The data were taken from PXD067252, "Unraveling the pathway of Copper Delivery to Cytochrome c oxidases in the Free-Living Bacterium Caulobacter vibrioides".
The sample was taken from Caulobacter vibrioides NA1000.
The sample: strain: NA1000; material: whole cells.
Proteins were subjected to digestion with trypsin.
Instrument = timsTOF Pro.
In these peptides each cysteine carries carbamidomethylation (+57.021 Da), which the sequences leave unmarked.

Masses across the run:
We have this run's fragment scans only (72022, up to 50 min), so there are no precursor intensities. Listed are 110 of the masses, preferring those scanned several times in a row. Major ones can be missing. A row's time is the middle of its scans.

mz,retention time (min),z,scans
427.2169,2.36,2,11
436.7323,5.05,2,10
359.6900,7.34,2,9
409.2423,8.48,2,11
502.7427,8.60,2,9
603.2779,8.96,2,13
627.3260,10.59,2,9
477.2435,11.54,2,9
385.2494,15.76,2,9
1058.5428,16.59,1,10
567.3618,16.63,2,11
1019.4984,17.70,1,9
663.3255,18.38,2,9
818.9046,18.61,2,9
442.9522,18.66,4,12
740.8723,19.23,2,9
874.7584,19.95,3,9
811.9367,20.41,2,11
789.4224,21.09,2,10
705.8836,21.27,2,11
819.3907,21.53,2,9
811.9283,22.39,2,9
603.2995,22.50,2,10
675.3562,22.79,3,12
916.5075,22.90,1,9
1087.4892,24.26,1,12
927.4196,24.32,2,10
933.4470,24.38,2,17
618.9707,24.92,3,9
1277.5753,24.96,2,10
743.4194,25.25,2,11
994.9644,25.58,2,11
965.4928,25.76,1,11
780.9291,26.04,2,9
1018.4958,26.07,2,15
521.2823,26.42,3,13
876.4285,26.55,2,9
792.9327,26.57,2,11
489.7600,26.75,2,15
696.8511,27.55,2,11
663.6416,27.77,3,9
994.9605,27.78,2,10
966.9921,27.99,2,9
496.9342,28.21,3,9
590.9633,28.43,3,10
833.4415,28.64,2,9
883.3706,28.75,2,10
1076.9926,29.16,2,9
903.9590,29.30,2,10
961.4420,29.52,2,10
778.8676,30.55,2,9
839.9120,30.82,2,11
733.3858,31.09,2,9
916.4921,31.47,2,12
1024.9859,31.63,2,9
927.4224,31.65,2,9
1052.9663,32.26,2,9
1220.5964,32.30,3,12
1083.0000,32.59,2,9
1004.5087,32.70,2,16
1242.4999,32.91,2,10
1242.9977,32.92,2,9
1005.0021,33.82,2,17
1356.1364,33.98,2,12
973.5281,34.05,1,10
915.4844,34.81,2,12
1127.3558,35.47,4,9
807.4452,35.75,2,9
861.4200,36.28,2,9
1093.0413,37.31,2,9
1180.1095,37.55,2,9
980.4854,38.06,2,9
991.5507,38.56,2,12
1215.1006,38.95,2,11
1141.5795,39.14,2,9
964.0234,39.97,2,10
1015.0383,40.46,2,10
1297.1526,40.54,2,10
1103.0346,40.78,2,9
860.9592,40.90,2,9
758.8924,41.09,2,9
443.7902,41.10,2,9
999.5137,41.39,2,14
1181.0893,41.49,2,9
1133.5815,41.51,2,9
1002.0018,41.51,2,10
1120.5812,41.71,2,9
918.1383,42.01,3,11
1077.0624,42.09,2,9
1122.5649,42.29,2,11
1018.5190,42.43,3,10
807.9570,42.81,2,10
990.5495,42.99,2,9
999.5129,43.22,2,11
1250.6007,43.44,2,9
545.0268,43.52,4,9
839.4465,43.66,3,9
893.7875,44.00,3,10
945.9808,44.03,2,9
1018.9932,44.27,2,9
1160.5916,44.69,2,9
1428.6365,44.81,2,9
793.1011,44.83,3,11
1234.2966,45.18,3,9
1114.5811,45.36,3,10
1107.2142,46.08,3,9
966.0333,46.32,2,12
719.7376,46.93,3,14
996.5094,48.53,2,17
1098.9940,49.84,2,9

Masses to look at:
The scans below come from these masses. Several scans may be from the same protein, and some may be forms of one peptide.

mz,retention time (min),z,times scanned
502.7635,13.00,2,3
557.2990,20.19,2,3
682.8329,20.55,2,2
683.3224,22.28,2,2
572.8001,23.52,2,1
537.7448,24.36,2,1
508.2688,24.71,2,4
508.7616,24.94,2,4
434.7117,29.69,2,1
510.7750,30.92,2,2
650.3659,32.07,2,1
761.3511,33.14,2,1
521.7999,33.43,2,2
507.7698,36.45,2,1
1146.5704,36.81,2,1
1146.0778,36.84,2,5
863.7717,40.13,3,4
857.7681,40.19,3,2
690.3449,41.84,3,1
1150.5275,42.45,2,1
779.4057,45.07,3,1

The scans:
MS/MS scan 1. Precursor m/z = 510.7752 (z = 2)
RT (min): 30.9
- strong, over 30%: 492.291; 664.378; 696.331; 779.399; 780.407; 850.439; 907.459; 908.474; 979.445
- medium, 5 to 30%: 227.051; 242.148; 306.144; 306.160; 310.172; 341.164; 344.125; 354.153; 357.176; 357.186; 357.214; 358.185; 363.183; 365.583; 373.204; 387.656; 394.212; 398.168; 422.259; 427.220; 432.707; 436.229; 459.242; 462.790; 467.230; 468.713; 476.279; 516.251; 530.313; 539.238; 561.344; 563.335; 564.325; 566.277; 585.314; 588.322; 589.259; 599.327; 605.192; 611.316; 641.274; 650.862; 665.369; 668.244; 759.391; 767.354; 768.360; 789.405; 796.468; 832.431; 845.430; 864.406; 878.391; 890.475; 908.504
Interpretation: LGADTAAVFR
Certainty: 99%
From: CoA transferase (CA606_09475, A0A290MKG6)
Fragment annotation: [(492.29, "y4"), (907.46, "y9"), (850.44, "y8"), (779.40, "y7"), (664.38, "y6"), (563.34, "y5"), (357.18, "b4"), (832.43, "y8-18"), (242.15, "b3")]

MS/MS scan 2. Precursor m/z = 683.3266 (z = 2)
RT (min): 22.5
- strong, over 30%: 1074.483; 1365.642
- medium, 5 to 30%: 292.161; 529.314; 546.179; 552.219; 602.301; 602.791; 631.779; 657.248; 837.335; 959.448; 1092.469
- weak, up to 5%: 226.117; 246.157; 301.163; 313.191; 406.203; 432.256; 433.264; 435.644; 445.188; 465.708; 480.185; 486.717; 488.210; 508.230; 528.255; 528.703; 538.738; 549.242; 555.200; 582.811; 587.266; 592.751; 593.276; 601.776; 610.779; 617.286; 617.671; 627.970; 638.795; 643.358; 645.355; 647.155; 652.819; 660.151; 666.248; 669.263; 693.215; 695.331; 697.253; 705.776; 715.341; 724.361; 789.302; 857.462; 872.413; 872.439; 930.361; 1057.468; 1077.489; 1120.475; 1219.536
Interpretation: YKN[Deamidated]SNDNPWVK
Certainty: 95%
From: Cytochrome c1 (CCNA_00507, A0A0H3C704)
Fragment annotation: [(1365.64, "parent"), (1074.48, "y9"), (529.31, "y4"), (292.16, "b2"), (1092.47, "a9"), (959.45, "y8"), (837.34, "b7"), (552.22, "b9-17^2"), (1120.48, "b9"), (1219.54, "b10"), (872.41, "y7"), (1057.47, "y9-17"), (593.28, "y10-17^2"), (643.36, "y5"), (432.26, "y3")]

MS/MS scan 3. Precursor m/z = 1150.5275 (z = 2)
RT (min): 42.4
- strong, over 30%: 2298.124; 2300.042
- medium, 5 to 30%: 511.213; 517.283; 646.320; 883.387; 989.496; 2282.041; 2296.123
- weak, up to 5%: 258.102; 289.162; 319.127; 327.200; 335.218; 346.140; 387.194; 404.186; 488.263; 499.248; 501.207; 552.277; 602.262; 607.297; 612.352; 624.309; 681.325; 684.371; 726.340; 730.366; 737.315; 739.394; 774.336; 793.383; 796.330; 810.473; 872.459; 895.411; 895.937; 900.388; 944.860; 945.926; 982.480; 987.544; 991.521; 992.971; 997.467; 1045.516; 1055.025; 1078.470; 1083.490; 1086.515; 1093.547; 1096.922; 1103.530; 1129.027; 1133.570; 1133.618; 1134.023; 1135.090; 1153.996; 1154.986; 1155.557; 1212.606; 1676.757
Interpretation: FFDTIGSDQDANPVFELDNR
Certainty: 99%
From: CoA transferase (CA606_09475, A0A290MKG6)
Fragment annotation: [(2300.04, "parent"), (511.21, "b4"), (989.50, "y8"), (883.39, "b8"), (517.28, "y4"), (646.32, "y5"), (289.16, "y2"), (793.38, "y6"), (404.19, "y3"), (895.41, "y16^2"), (624.31, "b5"), (681.33, "b6"), (1086.52, "y9-17"), (1103.53, "y9"), (1676.76, "y15")]

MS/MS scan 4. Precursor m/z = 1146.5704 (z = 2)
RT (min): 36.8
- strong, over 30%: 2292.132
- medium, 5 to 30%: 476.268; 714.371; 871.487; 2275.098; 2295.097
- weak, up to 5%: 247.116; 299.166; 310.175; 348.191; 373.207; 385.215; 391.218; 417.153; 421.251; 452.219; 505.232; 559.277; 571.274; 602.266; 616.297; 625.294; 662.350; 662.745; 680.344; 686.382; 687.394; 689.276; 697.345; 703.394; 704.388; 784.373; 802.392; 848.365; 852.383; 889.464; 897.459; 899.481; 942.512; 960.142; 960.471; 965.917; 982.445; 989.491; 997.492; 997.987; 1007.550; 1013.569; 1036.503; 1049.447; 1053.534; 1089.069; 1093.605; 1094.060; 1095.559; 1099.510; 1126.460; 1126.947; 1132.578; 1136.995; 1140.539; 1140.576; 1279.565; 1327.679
Interpretation: STLAN[Deamidated]AGVSYANEAAPAGAVAVMR
Certainty: 85%
From: Major facilitator superfamily transporter (CCNA_00025, A0A0H3C3L7)
Fragment annotation: [(2292.13, "parent"), (871.49, "y9"), (476.27, "y4"), (616.30, "b7"), (559.28, "b6"), (697.35, "b8-18"), (784.37, "b9-18"), (942.51, "y10"), (1327.68, "y14"), (1279.57, "b13"), (1013.57, "y11"), (802.39, "b9"), (960.47, "y20^2"), (373.21, "b4"), (1094.06, "y23-18^2"), (703.39, "y7"), (1036.50, "b11")]

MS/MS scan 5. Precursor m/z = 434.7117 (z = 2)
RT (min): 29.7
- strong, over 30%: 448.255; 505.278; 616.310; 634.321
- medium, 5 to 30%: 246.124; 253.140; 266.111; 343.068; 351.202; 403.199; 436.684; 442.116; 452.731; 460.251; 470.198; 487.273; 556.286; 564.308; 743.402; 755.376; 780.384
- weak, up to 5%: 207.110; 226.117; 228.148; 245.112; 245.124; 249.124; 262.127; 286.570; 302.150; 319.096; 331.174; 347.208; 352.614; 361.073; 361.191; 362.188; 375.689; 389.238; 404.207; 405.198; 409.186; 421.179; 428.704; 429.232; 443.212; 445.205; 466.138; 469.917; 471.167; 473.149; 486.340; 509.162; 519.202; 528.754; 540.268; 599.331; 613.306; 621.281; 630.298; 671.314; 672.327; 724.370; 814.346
Interpretation: SFEGPFGK
Certainty: 95%
From: Cytochrome c1 (CCNA_00507, A0A0H3C704)
Fragment annotation: [(634.32, "y6"), (505.28, "y5"), (616.31, "y6-18"), (448.26, "y4"), (351.20, "y3"), (253.14, "y5^2"), (207.11, "a2"), (302.15, "int(GPF)")]

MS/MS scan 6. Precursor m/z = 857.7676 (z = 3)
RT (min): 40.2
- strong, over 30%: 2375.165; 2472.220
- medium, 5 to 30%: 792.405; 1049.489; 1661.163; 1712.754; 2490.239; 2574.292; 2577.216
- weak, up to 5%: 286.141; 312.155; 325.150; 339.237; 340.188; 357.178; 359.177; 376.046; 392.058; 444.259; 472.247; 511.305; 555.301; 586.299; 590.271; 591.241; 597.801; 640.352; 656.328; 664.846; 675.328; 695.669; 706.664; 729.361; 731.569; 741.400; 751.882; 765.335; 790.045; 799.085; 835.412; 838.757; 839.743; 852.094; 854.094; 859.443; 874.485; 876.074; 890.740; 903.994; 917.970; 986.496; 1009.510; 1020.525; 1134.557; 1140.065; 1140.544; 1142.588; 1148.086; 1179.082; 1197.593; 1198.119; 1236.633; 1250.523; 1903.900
Interpretation: VPPGGFIAMAQPLKDGQVT[Dehydrated]FDDGTK
Certainty: 10%
Could also be: VPPGGFIAMAQPLKDGQVTFDDGT[Dehydrated]K (10%); VPPGGFIAMAQPLKDGQVTFD[Dehydrated]DGTK (5%); VPPGGFIAMAQPLKDGQVTFDD[Dehydrated]GTK (5%)
From: Cytochrome c1 (CCNA_00507, A0A0H3C704), if the peptide is right
Fragment annotation, taking the likeliest candidate: [(2375.17, "y23"), (2472.22, "y24"), (1049.49, "y10"), (852.09, "parent-17^3"), (765.34, "y7"), (1903.90, "y18"), (1236.63, "y24^2"), (1179.08, "y23-18^2"), (903.99, "b18^2"), (751.88, "y14^2"), (339.24, "int(PLK)"), (555.30, "b6")]

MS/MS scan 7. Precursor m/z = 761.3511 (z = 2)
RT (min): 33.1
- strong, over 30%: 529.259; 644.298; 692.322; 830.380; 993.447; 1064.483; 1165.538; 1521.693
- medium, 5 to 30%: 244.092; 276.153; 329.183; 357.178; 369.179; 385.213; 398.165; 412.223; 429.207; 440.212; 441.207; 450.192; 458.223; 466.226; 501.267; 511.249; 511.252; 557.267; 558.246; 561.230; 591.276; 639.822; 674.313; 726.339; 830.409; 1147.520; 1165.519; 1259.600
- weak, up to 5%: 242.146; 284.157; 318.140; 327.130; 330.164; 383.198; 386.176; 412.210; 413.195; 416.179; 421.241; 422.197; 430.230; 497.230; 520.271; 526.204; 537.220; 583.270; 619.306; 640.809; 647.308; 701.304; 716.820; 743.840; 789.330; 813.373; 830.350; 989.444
Interpretation: AGDLTAYWSGSHEK
Certainty: 99%
From: Cytochrome c1 (CCNA_00507, A0A0H3C704)
Fragment annotation: [(1521.69, "parent"), (993.45, "y8"), (830.38, "y7"), (644.30, "y6"), (1064.48, "y9"), (692.32, "b7"), (529.26, "b6"), (557.27, "y5"), (458.22, "b5"), (440.21, "b5-18"), (329.18, "a4"), (674.31, "b7-18"), (244.09, "b3"), (511.25, "b6-18"), (1165.52, "y10"), (1147.52, "y10-18"), (501.27, "a6"), (276.15, "y2"), (357.18, "b4"), (330.16, "int(DLT)"), (430.23, "a5"), (716.82, "y13-18^2"), (583.27, "y10^2"), (497.23, "y8^2")]

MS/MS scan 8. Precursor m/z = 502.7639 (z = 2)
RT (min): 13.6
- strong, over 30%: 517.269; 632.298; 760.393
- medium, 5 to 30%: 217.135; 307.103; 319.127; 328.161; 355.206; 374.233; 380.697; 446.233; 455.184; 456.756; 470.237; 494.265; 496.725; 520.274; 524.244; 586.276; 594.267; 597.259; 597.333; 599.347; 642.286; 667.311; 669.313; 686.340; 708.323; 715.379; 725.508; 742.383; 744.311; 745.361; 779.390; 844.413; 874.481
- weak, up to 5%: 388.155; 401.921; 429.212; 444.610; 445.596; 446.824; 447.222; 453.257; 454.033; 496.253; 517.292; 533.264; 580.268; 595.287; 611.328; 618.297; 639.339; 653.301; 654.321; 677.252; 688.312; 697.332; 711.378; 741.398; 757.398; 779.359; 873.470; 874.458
Interpretation: MIKDAEAAR
Certainty: 99%
From: Gluconate kinase (CCNA_00968, A0A0H3C6T3)
Fragment annotation: [(632.30, "y6"), (760.39, "y7"), (517.27, "y5"), (446.23, "y4"), (380.70, "y7^2"), (470.24, "b4-18"), (217.14, "a2"), (742.38, "y7-18"), (873.47, "y8"), (429.21, "y4-17")]

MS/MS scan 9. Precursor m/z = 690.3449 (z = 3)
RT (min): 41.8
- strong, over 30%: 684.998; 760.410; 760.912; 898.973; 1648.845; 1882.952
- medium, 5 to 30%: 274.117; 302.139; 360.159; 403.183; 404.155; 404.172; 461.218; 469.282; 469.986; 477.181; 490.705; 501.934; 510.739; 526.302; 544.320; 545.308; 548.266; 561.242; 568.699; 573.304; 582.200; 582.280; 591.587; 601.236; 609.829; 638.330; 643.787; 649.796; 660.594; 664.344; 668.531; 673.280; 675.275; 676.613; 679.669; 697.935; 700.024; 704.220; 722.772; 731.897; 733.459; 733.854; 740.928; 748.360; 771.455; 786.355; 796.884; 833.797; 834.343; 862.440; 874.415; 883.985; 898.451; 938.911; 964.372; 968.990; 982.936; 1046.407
Interpretation: WSFEGPFGKFDQVQLQR
Certainty: 99%
From: Cytochrome c1 (CCNA_00507, A0A0H3C704)
Fragment annotation: [(1882.95, "y16"), (1648.85, "y14"), (760.91, "y13^2 iso1"), (760.41, "y13^2"), (731.90, "y12^2"), (544.32, "y4"), (898.45, "y15^2"), (609.83, "y10^2"), (771.46, "y6"), (649.80, "b11^2"), (403.18, "b3-18"), (274.12, "b2")]

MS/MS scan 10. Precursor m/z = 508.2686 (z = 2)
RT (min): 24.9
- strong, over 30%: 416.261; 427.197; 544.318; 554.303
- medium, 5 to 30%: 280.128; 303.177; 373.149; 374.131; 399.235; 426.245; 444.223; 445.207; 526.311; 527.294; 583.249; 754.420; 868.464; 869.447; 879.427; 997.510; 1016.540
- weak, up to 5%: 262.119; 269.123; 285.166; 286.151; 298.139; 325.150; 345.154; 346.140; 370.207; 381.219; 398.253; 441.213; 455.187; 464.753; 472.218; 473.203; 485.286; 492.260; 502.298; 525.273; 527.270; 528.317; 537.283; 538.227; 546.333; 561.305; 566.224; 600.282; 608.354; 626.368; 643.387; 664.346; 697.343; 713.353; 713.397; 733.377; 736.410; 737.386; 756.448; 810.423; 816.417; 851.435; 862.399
Interpretation: FD[Dehydrated]QVQLQR
Certainty: 90%
From: Cytochrome c1 (CCNA_00507, A0A0H3C704)
Fragment annotation: [(544.32, "y4"), (416.26, "y3"), (444.22, "a4"), (527.29, "y4-17"), (754.42, "y6-17"), (303.18, "y2"), (399.24, "y3-17"), (868.46, "y7"), (583.25, "b5-17"), (526.31, "y4-18"), (373.15, "b3"), (472.22, "b4"), (345.15, "a3"), (286.15, "y2-17"), (600.28, "b5"), (851.44, "y7-17"), (325.15, "int(D[Dehydrated]QV)"), (643.39, "y5"), (713.35, "b6"), (626.37, "y5-17"), (285.17, "y2-18"), (398.25, "y3-18"), (370.21, "int(QLQ)"), (455.19, "b4-17")]

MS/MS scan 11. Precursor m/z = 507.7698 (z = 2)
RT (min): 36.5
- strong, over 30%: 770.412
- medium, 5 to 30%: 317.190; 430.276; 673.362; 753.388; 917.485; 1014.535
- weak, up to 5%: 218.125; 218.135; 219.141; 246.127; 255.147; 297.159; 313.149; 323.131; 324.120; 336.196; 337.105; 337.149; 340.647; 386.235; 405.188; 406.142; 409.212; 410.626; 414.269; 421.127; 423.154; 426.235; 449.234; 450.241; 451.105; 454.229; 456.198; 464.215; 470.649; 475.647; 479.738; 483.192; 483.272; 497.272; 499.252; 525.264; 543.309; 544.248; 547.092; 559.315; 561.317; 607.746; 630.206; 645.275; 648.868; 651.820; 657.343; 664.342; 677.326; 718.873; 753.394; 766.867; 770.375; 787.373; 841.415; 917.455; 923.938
Interpretation: PFPNEIAAR
Certainty: 99%
From: Cytochrome c1 (CCNA_00507, A0A0H3C704)
Fragment annotation: [(770.41, "y7"), (673.36, "y6"), (917.49, "y8"), (430.28, "y4"), (753.39, "y7-17"), (1014.54, "parent"), (317.19, "y3"), (559.32, "y5"), (454.23, "int(PNEI)"), (499.25, "parent-17^2"), (525.26, "int(PNEIA)"), (450.24, "y8-18^2")]

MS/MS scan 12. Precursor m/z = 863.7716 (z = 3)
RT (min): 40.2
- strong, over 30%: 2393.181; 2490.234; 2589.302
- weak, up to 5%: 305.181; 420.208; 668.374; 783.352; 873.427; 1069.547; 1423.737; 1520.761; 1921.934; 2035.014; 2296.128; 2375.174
Interpretation: VPPGGFIAMAQPLKDGQVTFDDGTK
Certainty: 90%
From: Cytochrome c1 (CCNA_00507, A0A0H3C704)
Fragment annotation: [(2589.30, "parent"), (2490.23, "y24"), (2393.18, "y23"), (2296.13, "y22"), (1520.76, "y14"), (1921.93, "y18"), (420.21, "y4"), (2035.01, "y19"), (783.35, "y7"), (668.37, "b7"), (305.18, "y3"), (2375.17, "y23-18"), (1069.55, "b11")]

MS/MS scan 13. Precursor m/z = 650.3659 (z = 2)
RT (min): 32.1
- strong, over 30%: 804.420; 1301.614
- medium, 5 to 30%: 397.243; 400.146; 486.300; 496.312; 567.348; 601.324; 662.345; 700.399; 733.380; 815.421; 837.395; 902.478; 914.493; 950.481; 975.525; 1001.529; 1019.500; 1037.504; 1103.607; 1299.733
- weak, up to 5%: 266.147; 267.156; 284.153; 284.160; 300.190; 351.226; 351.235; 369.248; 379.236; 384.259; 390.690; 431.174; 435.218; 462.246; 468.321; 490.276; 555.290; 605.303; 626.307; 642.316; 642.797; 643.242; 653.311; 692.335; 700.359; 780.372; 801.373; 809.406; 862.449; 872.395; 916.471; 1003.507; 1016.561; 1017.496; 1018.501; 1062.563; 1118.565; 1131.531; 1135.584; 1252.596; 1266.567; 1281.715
Interpretation: PVSLVAAGGLSGSGK
Certainty: 99%
From: Gluconate kinase (CCNA_00968, A0A0H3C6T3)
Fragment annotation: [(804.42, "y10"), (1103.61, "y13"), (662.35, "y8"), (733.38, "y9"), (496.31, "b5"), (397.24, "b4"), (567.35, "b6"), (284.16, "b3"), (435.22, "y5"), (379.24, "b4-18"), (266.15, "b3-18"), (468.32, "a5"), (369.25, "a4"), (300.19, "int(VSL)"), (1016.56, "y12")]

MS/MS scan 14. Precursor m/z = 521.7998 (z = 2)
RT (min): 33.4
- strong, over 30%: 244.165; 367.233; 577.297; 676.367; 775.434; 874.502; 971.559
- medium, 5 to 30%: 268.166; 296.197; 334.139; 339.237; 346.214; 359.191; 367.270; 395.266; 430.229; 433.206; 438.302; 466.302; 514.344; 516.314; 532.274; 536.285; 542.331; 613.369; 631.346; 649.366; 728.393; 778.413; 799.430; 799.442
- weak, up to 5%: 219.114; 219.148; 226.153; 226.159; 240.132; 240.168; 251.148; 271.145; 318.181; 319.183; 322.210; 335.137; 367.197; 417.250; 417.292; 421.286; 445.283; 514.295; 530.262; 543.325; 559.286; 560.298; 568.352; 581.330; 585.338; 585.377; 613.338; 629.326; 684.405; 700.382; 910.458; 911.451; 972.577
Interpretation: APVVVFADPK
Certainty: 99%
From: Major facilitator superfamily transporter (CCNA_00025, A0A0H3C3L7)
Fragment annotation: [(775.43, "y7"), (676.37, "y6"), (244.17, "y2"), (874.50, "y8"), (577.30, "y5"), (367.23, "b4"), (971.56, "y9"), (466.30, "b5"), (296.20, "int(PVV)"), (268.17, "b3"), (334.14, "int(FAD)"), (339.24, "a4"), (433.21, "int(VFAD)"), (395.27, "int(PVVV)"), (542.33, "int(PVVVF)"), (430.23, "y4"), (613.37, "b6"), (359.19, "y3"), (799.43, "b8"), (346.21, "int(VVF)"), (417.25, "int(VVFA)"), (226.15, "y2-18"), (684.41, "b7"), (585.38, "a6"), (240.17, "a3"), (219.11, "int(FA)"), (318.18, "int(VFA)"), (445.28, "int(VVVF)"), (559.29, "y5-18")]

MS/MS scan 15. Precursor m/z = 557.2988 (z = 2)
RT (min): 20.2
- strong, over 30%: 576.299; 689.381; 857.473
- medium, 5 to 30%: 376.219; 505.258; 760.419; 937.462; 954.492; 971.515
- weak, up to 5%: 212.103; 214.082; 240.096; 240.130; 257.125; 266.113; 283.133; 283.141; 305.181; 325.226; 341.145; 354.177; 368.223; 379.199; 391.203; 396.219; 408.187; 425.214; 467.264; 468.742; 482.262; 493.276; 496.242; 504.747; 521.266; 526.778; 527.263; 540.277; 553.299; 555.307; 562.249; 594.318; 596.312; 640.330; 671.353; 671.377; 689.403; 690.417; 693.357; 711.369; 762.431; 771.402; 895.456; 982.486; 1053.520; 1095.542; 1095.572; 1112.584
Interpretation: AANPALAEASAK
Certainty: 99%
From: Major facilitator superfamily transporter (CCNA_00025, A0A0H3C3L7)
Fragment annotation: [(857.47, "y9"), (576.30, "y6"), (689.38, "y7"), (971.52, "y10"), (760.42, "y8"), (505.26, "y5"), (376.22, "y4"), (954.49, "y10-17"), (354.18, "b4"), (408.19, "b5-17"), (553.30, "int(PALAEA)"), (212.10, "int(NP)"), (257.13, "b3"), (482.26, "int(PALAE)"), (521.27, "b6-17"), (425.21, "b5"), (305.18, "y3"), (671.38, "y7-18"), (283.14, "int(ANP)"), (240.10, "b3-17")]

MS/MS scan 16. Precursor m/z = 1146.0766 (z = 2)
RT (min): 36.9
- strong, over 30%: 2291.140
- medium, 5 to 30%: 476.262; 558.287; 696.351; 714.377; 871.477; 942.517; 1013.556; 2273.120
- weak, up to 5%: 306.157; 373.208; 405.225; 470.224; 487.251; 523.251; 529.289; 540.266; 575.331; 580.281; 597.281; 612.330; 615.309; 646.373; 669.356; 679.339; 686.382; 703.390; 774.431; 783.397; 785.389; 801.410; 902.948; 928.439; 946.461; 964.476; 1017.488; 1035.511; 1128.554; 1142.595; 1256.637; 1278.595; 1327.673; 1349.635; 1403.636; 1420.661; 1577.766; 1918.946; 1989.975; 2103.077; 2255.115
Compared with scan 4, this peptide measures about 0.99 Da lighter. Recurring here: scan 4's b4, y4, y7, y9, y10, y11 and y14. Shifted by that mass: scan 4's b6 to 558.29, b7 to 615.31, b9 to 801.41, b11 to 1035.51, b13 to 1278.60.
Interpretation: STLANAGVSYANEAAPAGAVAVMR
Certainty: 99%
From: Major facilitator superfamily transporter (CCNA_00025, A0A0H3C3L7)
Fragment annotation: [(2291.14, "parent"), (871.48, "y9"), (942.52, "y10"), (714.38, "b8"), (1013.56, "y11"), (476.26, "y4"), (558.29, "b6"), (1420.66, "b15"), (1256.64, "y13"), (801.41, "b9"), (306.16, "y2"), (575.33, "y5"), (703.39, "y7"), (1918.95, "y20"), (1327.67, "y14"), (405.23, "y3"), (1035.51, "b11"), (1989.98, "y21"), (1017.49, "b11-18"), (487.25, "b5"), (1142.60, "y12"), (946.46, "b10-18"), (1278.60, "b13"), (2103.08, "y22"), (615.31, "b7"), (964.48, "b10"), (1577.77, "y16"), (1403.64, "b15-17"), (686.38, "a8"), (1349.64, "b14"), (902.95, "y19^2"), (373.21, "b4"), (783.40, "b9-18"), (774.43, "y8"), (470.22, "b5-17"), (646.37, "y6")]

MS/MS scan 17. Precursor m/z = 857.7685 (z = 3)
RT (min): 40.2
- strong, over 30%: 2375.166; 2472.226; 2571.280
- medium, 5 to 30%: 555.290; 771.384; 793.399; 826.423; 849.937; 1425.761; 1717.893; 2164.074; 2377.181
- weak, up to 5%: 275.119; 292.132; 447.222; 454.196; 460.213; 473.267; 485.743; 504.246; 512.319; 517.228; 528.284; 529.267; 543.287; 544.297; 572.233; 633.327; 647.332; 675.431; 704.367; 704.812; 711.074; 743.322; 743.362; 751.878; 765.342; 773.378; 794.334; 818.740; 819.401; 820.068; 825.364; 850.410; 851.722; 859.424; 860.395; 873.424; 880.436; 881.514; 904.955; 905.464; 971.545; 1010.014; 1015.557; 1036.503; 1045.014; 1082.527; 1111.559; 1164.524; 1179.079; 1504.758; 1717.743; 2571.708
Interpretation: VPPGGFIAMAQPLKDGQVTFDDGT[Dehydrated]K
Certainty: 15%
Could also be: VPPGGFIAMAQPLKDGQVTFDD[Dehydrated]GTK (5%); VPPGGFIAMAQPLKDGQVTFD[Dehydrated]DGTK (5%)
From: Cytochrome c1 (CCNA_00507, A0A0H3C704), if the peptide is right
Fragment annotation, taking the likeliest candidate: [(2472.23, "y24"), (2375.17, "y23"), (2571.28, "parent"), (555.29, "b6"), (2164.07, "y20"), (743.36, "y14-17^2"), (1179.08, "y23-18^2"), (765.34, "y7"), (1164.52, "y11"), (751.88, "y14^2"), (517.23, "y5")]

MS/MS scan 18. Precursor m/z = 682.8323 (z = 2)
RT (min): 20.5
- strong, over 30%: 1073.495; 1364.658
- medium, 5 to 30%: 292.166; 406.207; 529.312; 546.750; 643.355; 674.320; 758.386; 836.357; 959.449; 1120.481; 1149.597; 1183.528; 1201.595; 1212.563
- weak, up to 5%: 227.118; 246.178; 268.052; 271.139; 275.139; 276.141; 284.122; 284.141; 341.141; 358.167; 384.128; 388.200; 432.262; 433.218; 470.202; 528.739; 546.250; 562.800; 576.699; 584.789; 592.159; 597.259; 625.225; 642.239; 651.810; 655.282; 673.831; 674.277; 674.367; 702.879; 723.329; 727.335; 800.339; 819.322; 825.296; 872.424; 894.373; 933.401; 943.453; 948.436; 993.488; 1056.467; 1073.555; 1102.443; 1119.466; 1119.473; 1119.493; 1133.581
Compared with scan 2, this peptide measures about 0.99 Da lighter. The peaks in common include that scan's b2, y3, y4, y5, y7 and y8. Moved by the same mass: that scan's b7 to 836.36, b9 to 1119.49, y9 to 1073.50.
Interpretation: YKNSNDNPWVK
Certainty: 99%
From: Cytochrome c1 (CCNA_00507, A0A0H3C704)
Fragment annotation: [(1364.66, "parent"), (1073.50, "y9"), (1201.60, "y10"), (529.31, "y4"), (643.36, "y5"), (758.39, "y6"), (674.32, "parent-17^2"), (406.21, "b3"), (959.45, "y8"), (836.36, "b7"), (292.17, "b2"), (432.26, "y3"), (819.32, "b7-17"), (872.42, "y7"), (284.14, "int(PW)"), (933.40, "b8"), (1119.49, "b9"), (246.18, "y2"), (1102.44, "b9-17"), (673.83, "parent-18^2"), (388.20, "b3-18"), (275.14, "b2-17"), (528.74, "y9-17^2"), (1056.47, "y9-17")]

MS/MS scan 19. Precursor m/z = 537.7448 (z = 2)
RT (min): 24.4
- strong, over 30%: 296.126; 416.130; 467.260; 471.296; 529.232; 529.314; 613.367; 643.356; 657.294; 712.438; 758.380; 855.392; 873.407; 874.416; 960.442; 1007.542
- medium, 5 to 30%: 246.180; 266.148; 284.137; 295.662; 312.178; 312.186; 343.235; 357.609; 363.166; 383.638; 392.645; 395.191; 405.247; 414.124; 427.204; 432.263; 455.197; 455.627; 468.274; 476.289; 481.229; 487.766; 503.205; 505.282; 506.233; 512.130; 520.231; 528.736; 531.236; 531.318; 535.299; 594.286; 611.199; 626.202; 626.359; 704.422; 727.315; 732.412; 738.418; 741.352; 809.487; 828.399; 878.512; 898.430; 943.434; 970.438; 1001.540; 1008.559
Relative to scan 2, this peptide measures about 291.16 Da lighter. Recurring here: scan 2's y3, y4 and y5.
Interpretation: NSN[Deamidated]DNPWVK
Certainty: 98%
From: Cytochrome c1 (CCNA_00507, A0A0H3C704)
Fragment annotation: [(529.31, "y4"), (960.44, "y8"), (758.38, "y6"), (643.36, "y5"), (529.23, "parent-17^2"), (855.39, "y7-18"), (873.41, "y7"), (432.26, "y3"), (741.35, "y6-17"), (246.18, "y2"), (528.74, "parent-18^2"), (943.43, "y8-17"), (626.20, "b6-17"), (414.12, "b4-18")]

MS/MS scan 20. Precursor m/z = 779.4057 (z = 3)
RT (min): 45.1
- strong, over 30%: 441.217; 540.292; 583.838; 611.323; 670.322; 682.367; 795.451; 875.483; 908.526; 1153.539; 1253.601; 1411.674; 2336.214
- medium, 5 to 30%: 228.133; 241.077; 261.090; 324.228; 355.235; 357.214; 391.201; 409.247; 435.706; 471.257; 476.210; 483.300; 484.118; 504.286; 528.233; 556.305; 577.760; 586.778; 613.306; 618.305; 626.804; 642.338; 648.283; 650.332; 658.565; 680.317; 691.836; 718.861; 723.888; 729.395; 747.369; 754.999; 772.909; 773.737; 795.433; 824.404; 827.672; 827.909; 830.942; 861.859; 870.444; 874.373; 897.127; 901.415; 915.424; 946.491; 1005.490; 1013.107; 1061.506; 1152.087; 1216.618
Interpretation: TGMGDHVTSLATVSAILAAVHER
Certainty: 90%
From: CoA transferase (CA606_09475, A0A290MKG6)
Fragment annotation: [(682.37, "y6"), (2336.21, "parent"), (795.45, "y7"), (540.29, "y4"), (1153.54, "b12-18"), (908.53, "y8"), (441.22, "y3"), (670.32, "b14-18^2"), (611.32, "y5"), (773.74, "parent-17^3"), (355.24, "int(LAAV)"), (626.80, "b13-18^2")]

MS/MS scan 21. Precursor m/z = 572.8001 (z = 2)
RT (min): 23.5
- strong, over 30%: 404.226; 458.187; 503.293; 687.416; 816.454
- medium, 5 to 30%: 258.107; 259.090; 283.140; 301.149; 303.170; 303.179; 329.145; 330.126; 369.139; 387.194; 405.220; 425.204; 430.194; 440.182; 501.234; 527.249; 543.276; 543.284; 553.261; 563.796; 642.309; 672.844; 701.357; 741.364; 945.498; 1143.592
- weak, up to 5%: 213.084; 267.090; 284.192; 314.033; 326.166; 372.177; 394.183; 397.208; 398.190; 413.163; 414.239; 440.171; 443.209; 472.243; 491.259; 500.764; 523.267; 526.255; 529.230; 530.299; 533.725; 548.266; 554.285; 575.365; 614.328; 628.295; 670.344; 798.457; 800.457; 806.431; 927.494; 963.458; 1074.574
Interpretation: AGAEEIAVTGAR
Certainty: 99%
From: DUF4139 domain-containing protein (CCNA_01089, A0A0H3C7A5)
Fragment annotation: [(816.45, "y8"), (687.42, "y7"), (503.29, "y5"), (404.23, "y4"), (458.19, "b5"), (945.50, "y9"), (329.15, "b4"), (330.13, "int(AEE)"), (553.26, "b6-18"), (301.15, "a4"), (430.19, "a5"), (642.31, "b7"), (563.80, "parent-18^2"), (303.18, "y3"), (258.11, "int(GAE)"), (387.19, "y4-17"), (259.09, "int(EE)"), (440.18, "b5-18"), (443.21, "int(AEEI)"), (927.49, "y9-18"), (372.18, "int(EEI)")]

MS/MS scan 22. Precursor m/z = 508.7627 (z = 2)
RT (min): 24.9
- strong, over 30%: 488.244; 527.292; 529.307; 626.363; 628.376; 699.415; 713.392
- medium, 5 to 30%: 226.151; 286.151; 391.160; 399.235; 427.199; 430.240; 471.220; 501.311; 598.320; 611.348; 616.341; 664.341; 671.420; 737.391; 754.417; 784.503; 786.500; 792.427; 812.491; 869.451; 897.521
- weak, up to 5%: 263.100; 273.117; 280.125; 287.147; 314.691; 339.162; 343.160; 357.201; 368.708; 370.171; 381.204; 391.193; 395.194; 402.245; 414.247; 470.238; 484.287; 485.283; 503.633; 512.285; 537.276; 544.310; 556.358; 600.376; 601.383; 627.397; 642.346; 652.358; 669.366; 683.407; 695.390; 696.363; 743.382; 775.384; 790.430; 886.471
Interpretation: FDQVQLQ[Ammonia-loss]R
Certainty: 65%
Could also be: FDQVQ[Ammonia-loss]LQR (10%)
From: Cytochrome c1 (CCNA_00507, A0A0H3C704), if the peptide is right
Fragment annotation, taking the likeliest candidate: [(527.29, "y4"), (626.36, "y5"), (754.42, "y6"), (737.39, "y6-17"), (869.45, "y7"), (399.24, "y3"), (471.22, "int(DQVQ)"), (391.16, "b3"), (286.15, "y2"), (263.10, "b2"), (343.16, "int(DQV)")]

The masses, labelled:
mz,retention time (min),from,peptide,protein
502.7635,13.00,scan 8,MIKDAEAAR,Gluconate kinase (A0A0H3C6T3)
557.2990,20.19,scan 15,AANPALAEASAK,Major facilitator superfamily transporter (A0A0H3C3L7)
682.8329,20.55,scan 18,YKNSNDNPWVK,Cytochrome c1 (A0A0H3C704)
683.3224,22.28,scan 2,YKN[Deamidated]SNDNPWVK,Cytochrome c1 (A0A0H3C704)
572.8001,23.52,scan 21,AGAEEIAVTGAR,DUF4139 domain-containing protein (A0A0H3C7A5)
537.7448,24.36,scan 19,NSN[Deamidated]DNPWVK,Cytochrome c1 (A0A0H3C704)
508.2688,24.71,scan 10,FD[Dehydrated]QVQLQR,Cytochrome c1 (A0A0H3C704)
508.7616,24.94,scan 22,FDQVQLQ[Ammonia-loss]R (uncertain),"Cytochrome c1 (A0A0H3C704), if the peptide is right"
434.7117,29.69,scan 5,SFEGPFGK,Cytochrome c1 (A0A0H3C704)
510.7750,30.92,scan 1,LGADTAAVFR,CoA transferase (A0A290MKG6)
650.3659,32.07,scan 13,PVSLVAAGGLSGSGK,Gluconate kinase (A0A0H3C6T3)
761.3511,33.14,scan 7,AGDLTAYWSGSHEK,Cytochrome c1 (A0A0H3C704)
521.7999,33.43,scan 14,APVVVFADPK,Major facilitator superfamily transporter (A0A0H3C3L7)
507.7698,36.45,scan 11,PFPNEIAAR,Cytochrome c1 (A0A0H3C704)
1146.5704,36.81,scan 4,STLAN[Deamidated]AGVSYANEAAPAGAVAVMR,Major facilitator superfamily transporter (A0A0H3C3L7)
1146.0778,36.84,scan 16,STLANAGVSYANEAAPAGAVAVMR,Major facilitator superfamily transporter (A0A0H3C3L7)
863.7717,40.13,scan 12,VPPGGFIAMAQPLKDGQVTFDDGTK,Cytochrome c1 (A0A0H3C704)
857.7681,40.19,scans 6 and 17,VPPGGFIAMAQPLKDGQVTFDDGT[Dehydrated]K (only a guess),"Cytochrome c1 (A0A0H3C704), if the peptide is right"
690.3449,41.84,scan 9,WSFEGPFGKFDQVQLQR,Cytochrome c1 (A0A0H3C704)
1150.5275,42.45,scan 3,FFDTIGSDQDANPVFELDNR,CoA transferase (A0A290MKG6)
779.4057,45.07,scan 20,TGMGDHVTSLATVSAILAAVHER,CoA transferase (A0A290MKG6)

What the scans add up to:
- Scans 1, 3 and 20: 3 peptides of CoA transferase (CA606_09475, A0A290MKG6). These scans cover residues 44-63, 164-186 and 369-378 of its 396 residues.
- Scans 2, 5, 7, 9, 10, 11, 12, 18 and 19: 8 peptides of Cytochrome c1 (CCNA_00507, A0A0H3C704). These scans cover residues 34-50, 85-95, 127-135 and 187-225 of its 281 residues. Scans 6, 17 and 22 may belong here too.
- Scans 4, 14, 15 and 16: 3 peptides of Major facilitator superfamily transporter (CCNA_00025, A0A0H3C3L7). These scans cover residues 335-356 and 379-402 of its 550 residues.
- Scans 8 and 13: 2 peptides of Gluconate kinase (CCNA_00968, A0A0H3C6T3). These scans cover residues 1-9 and 325-339 of its 499 residues.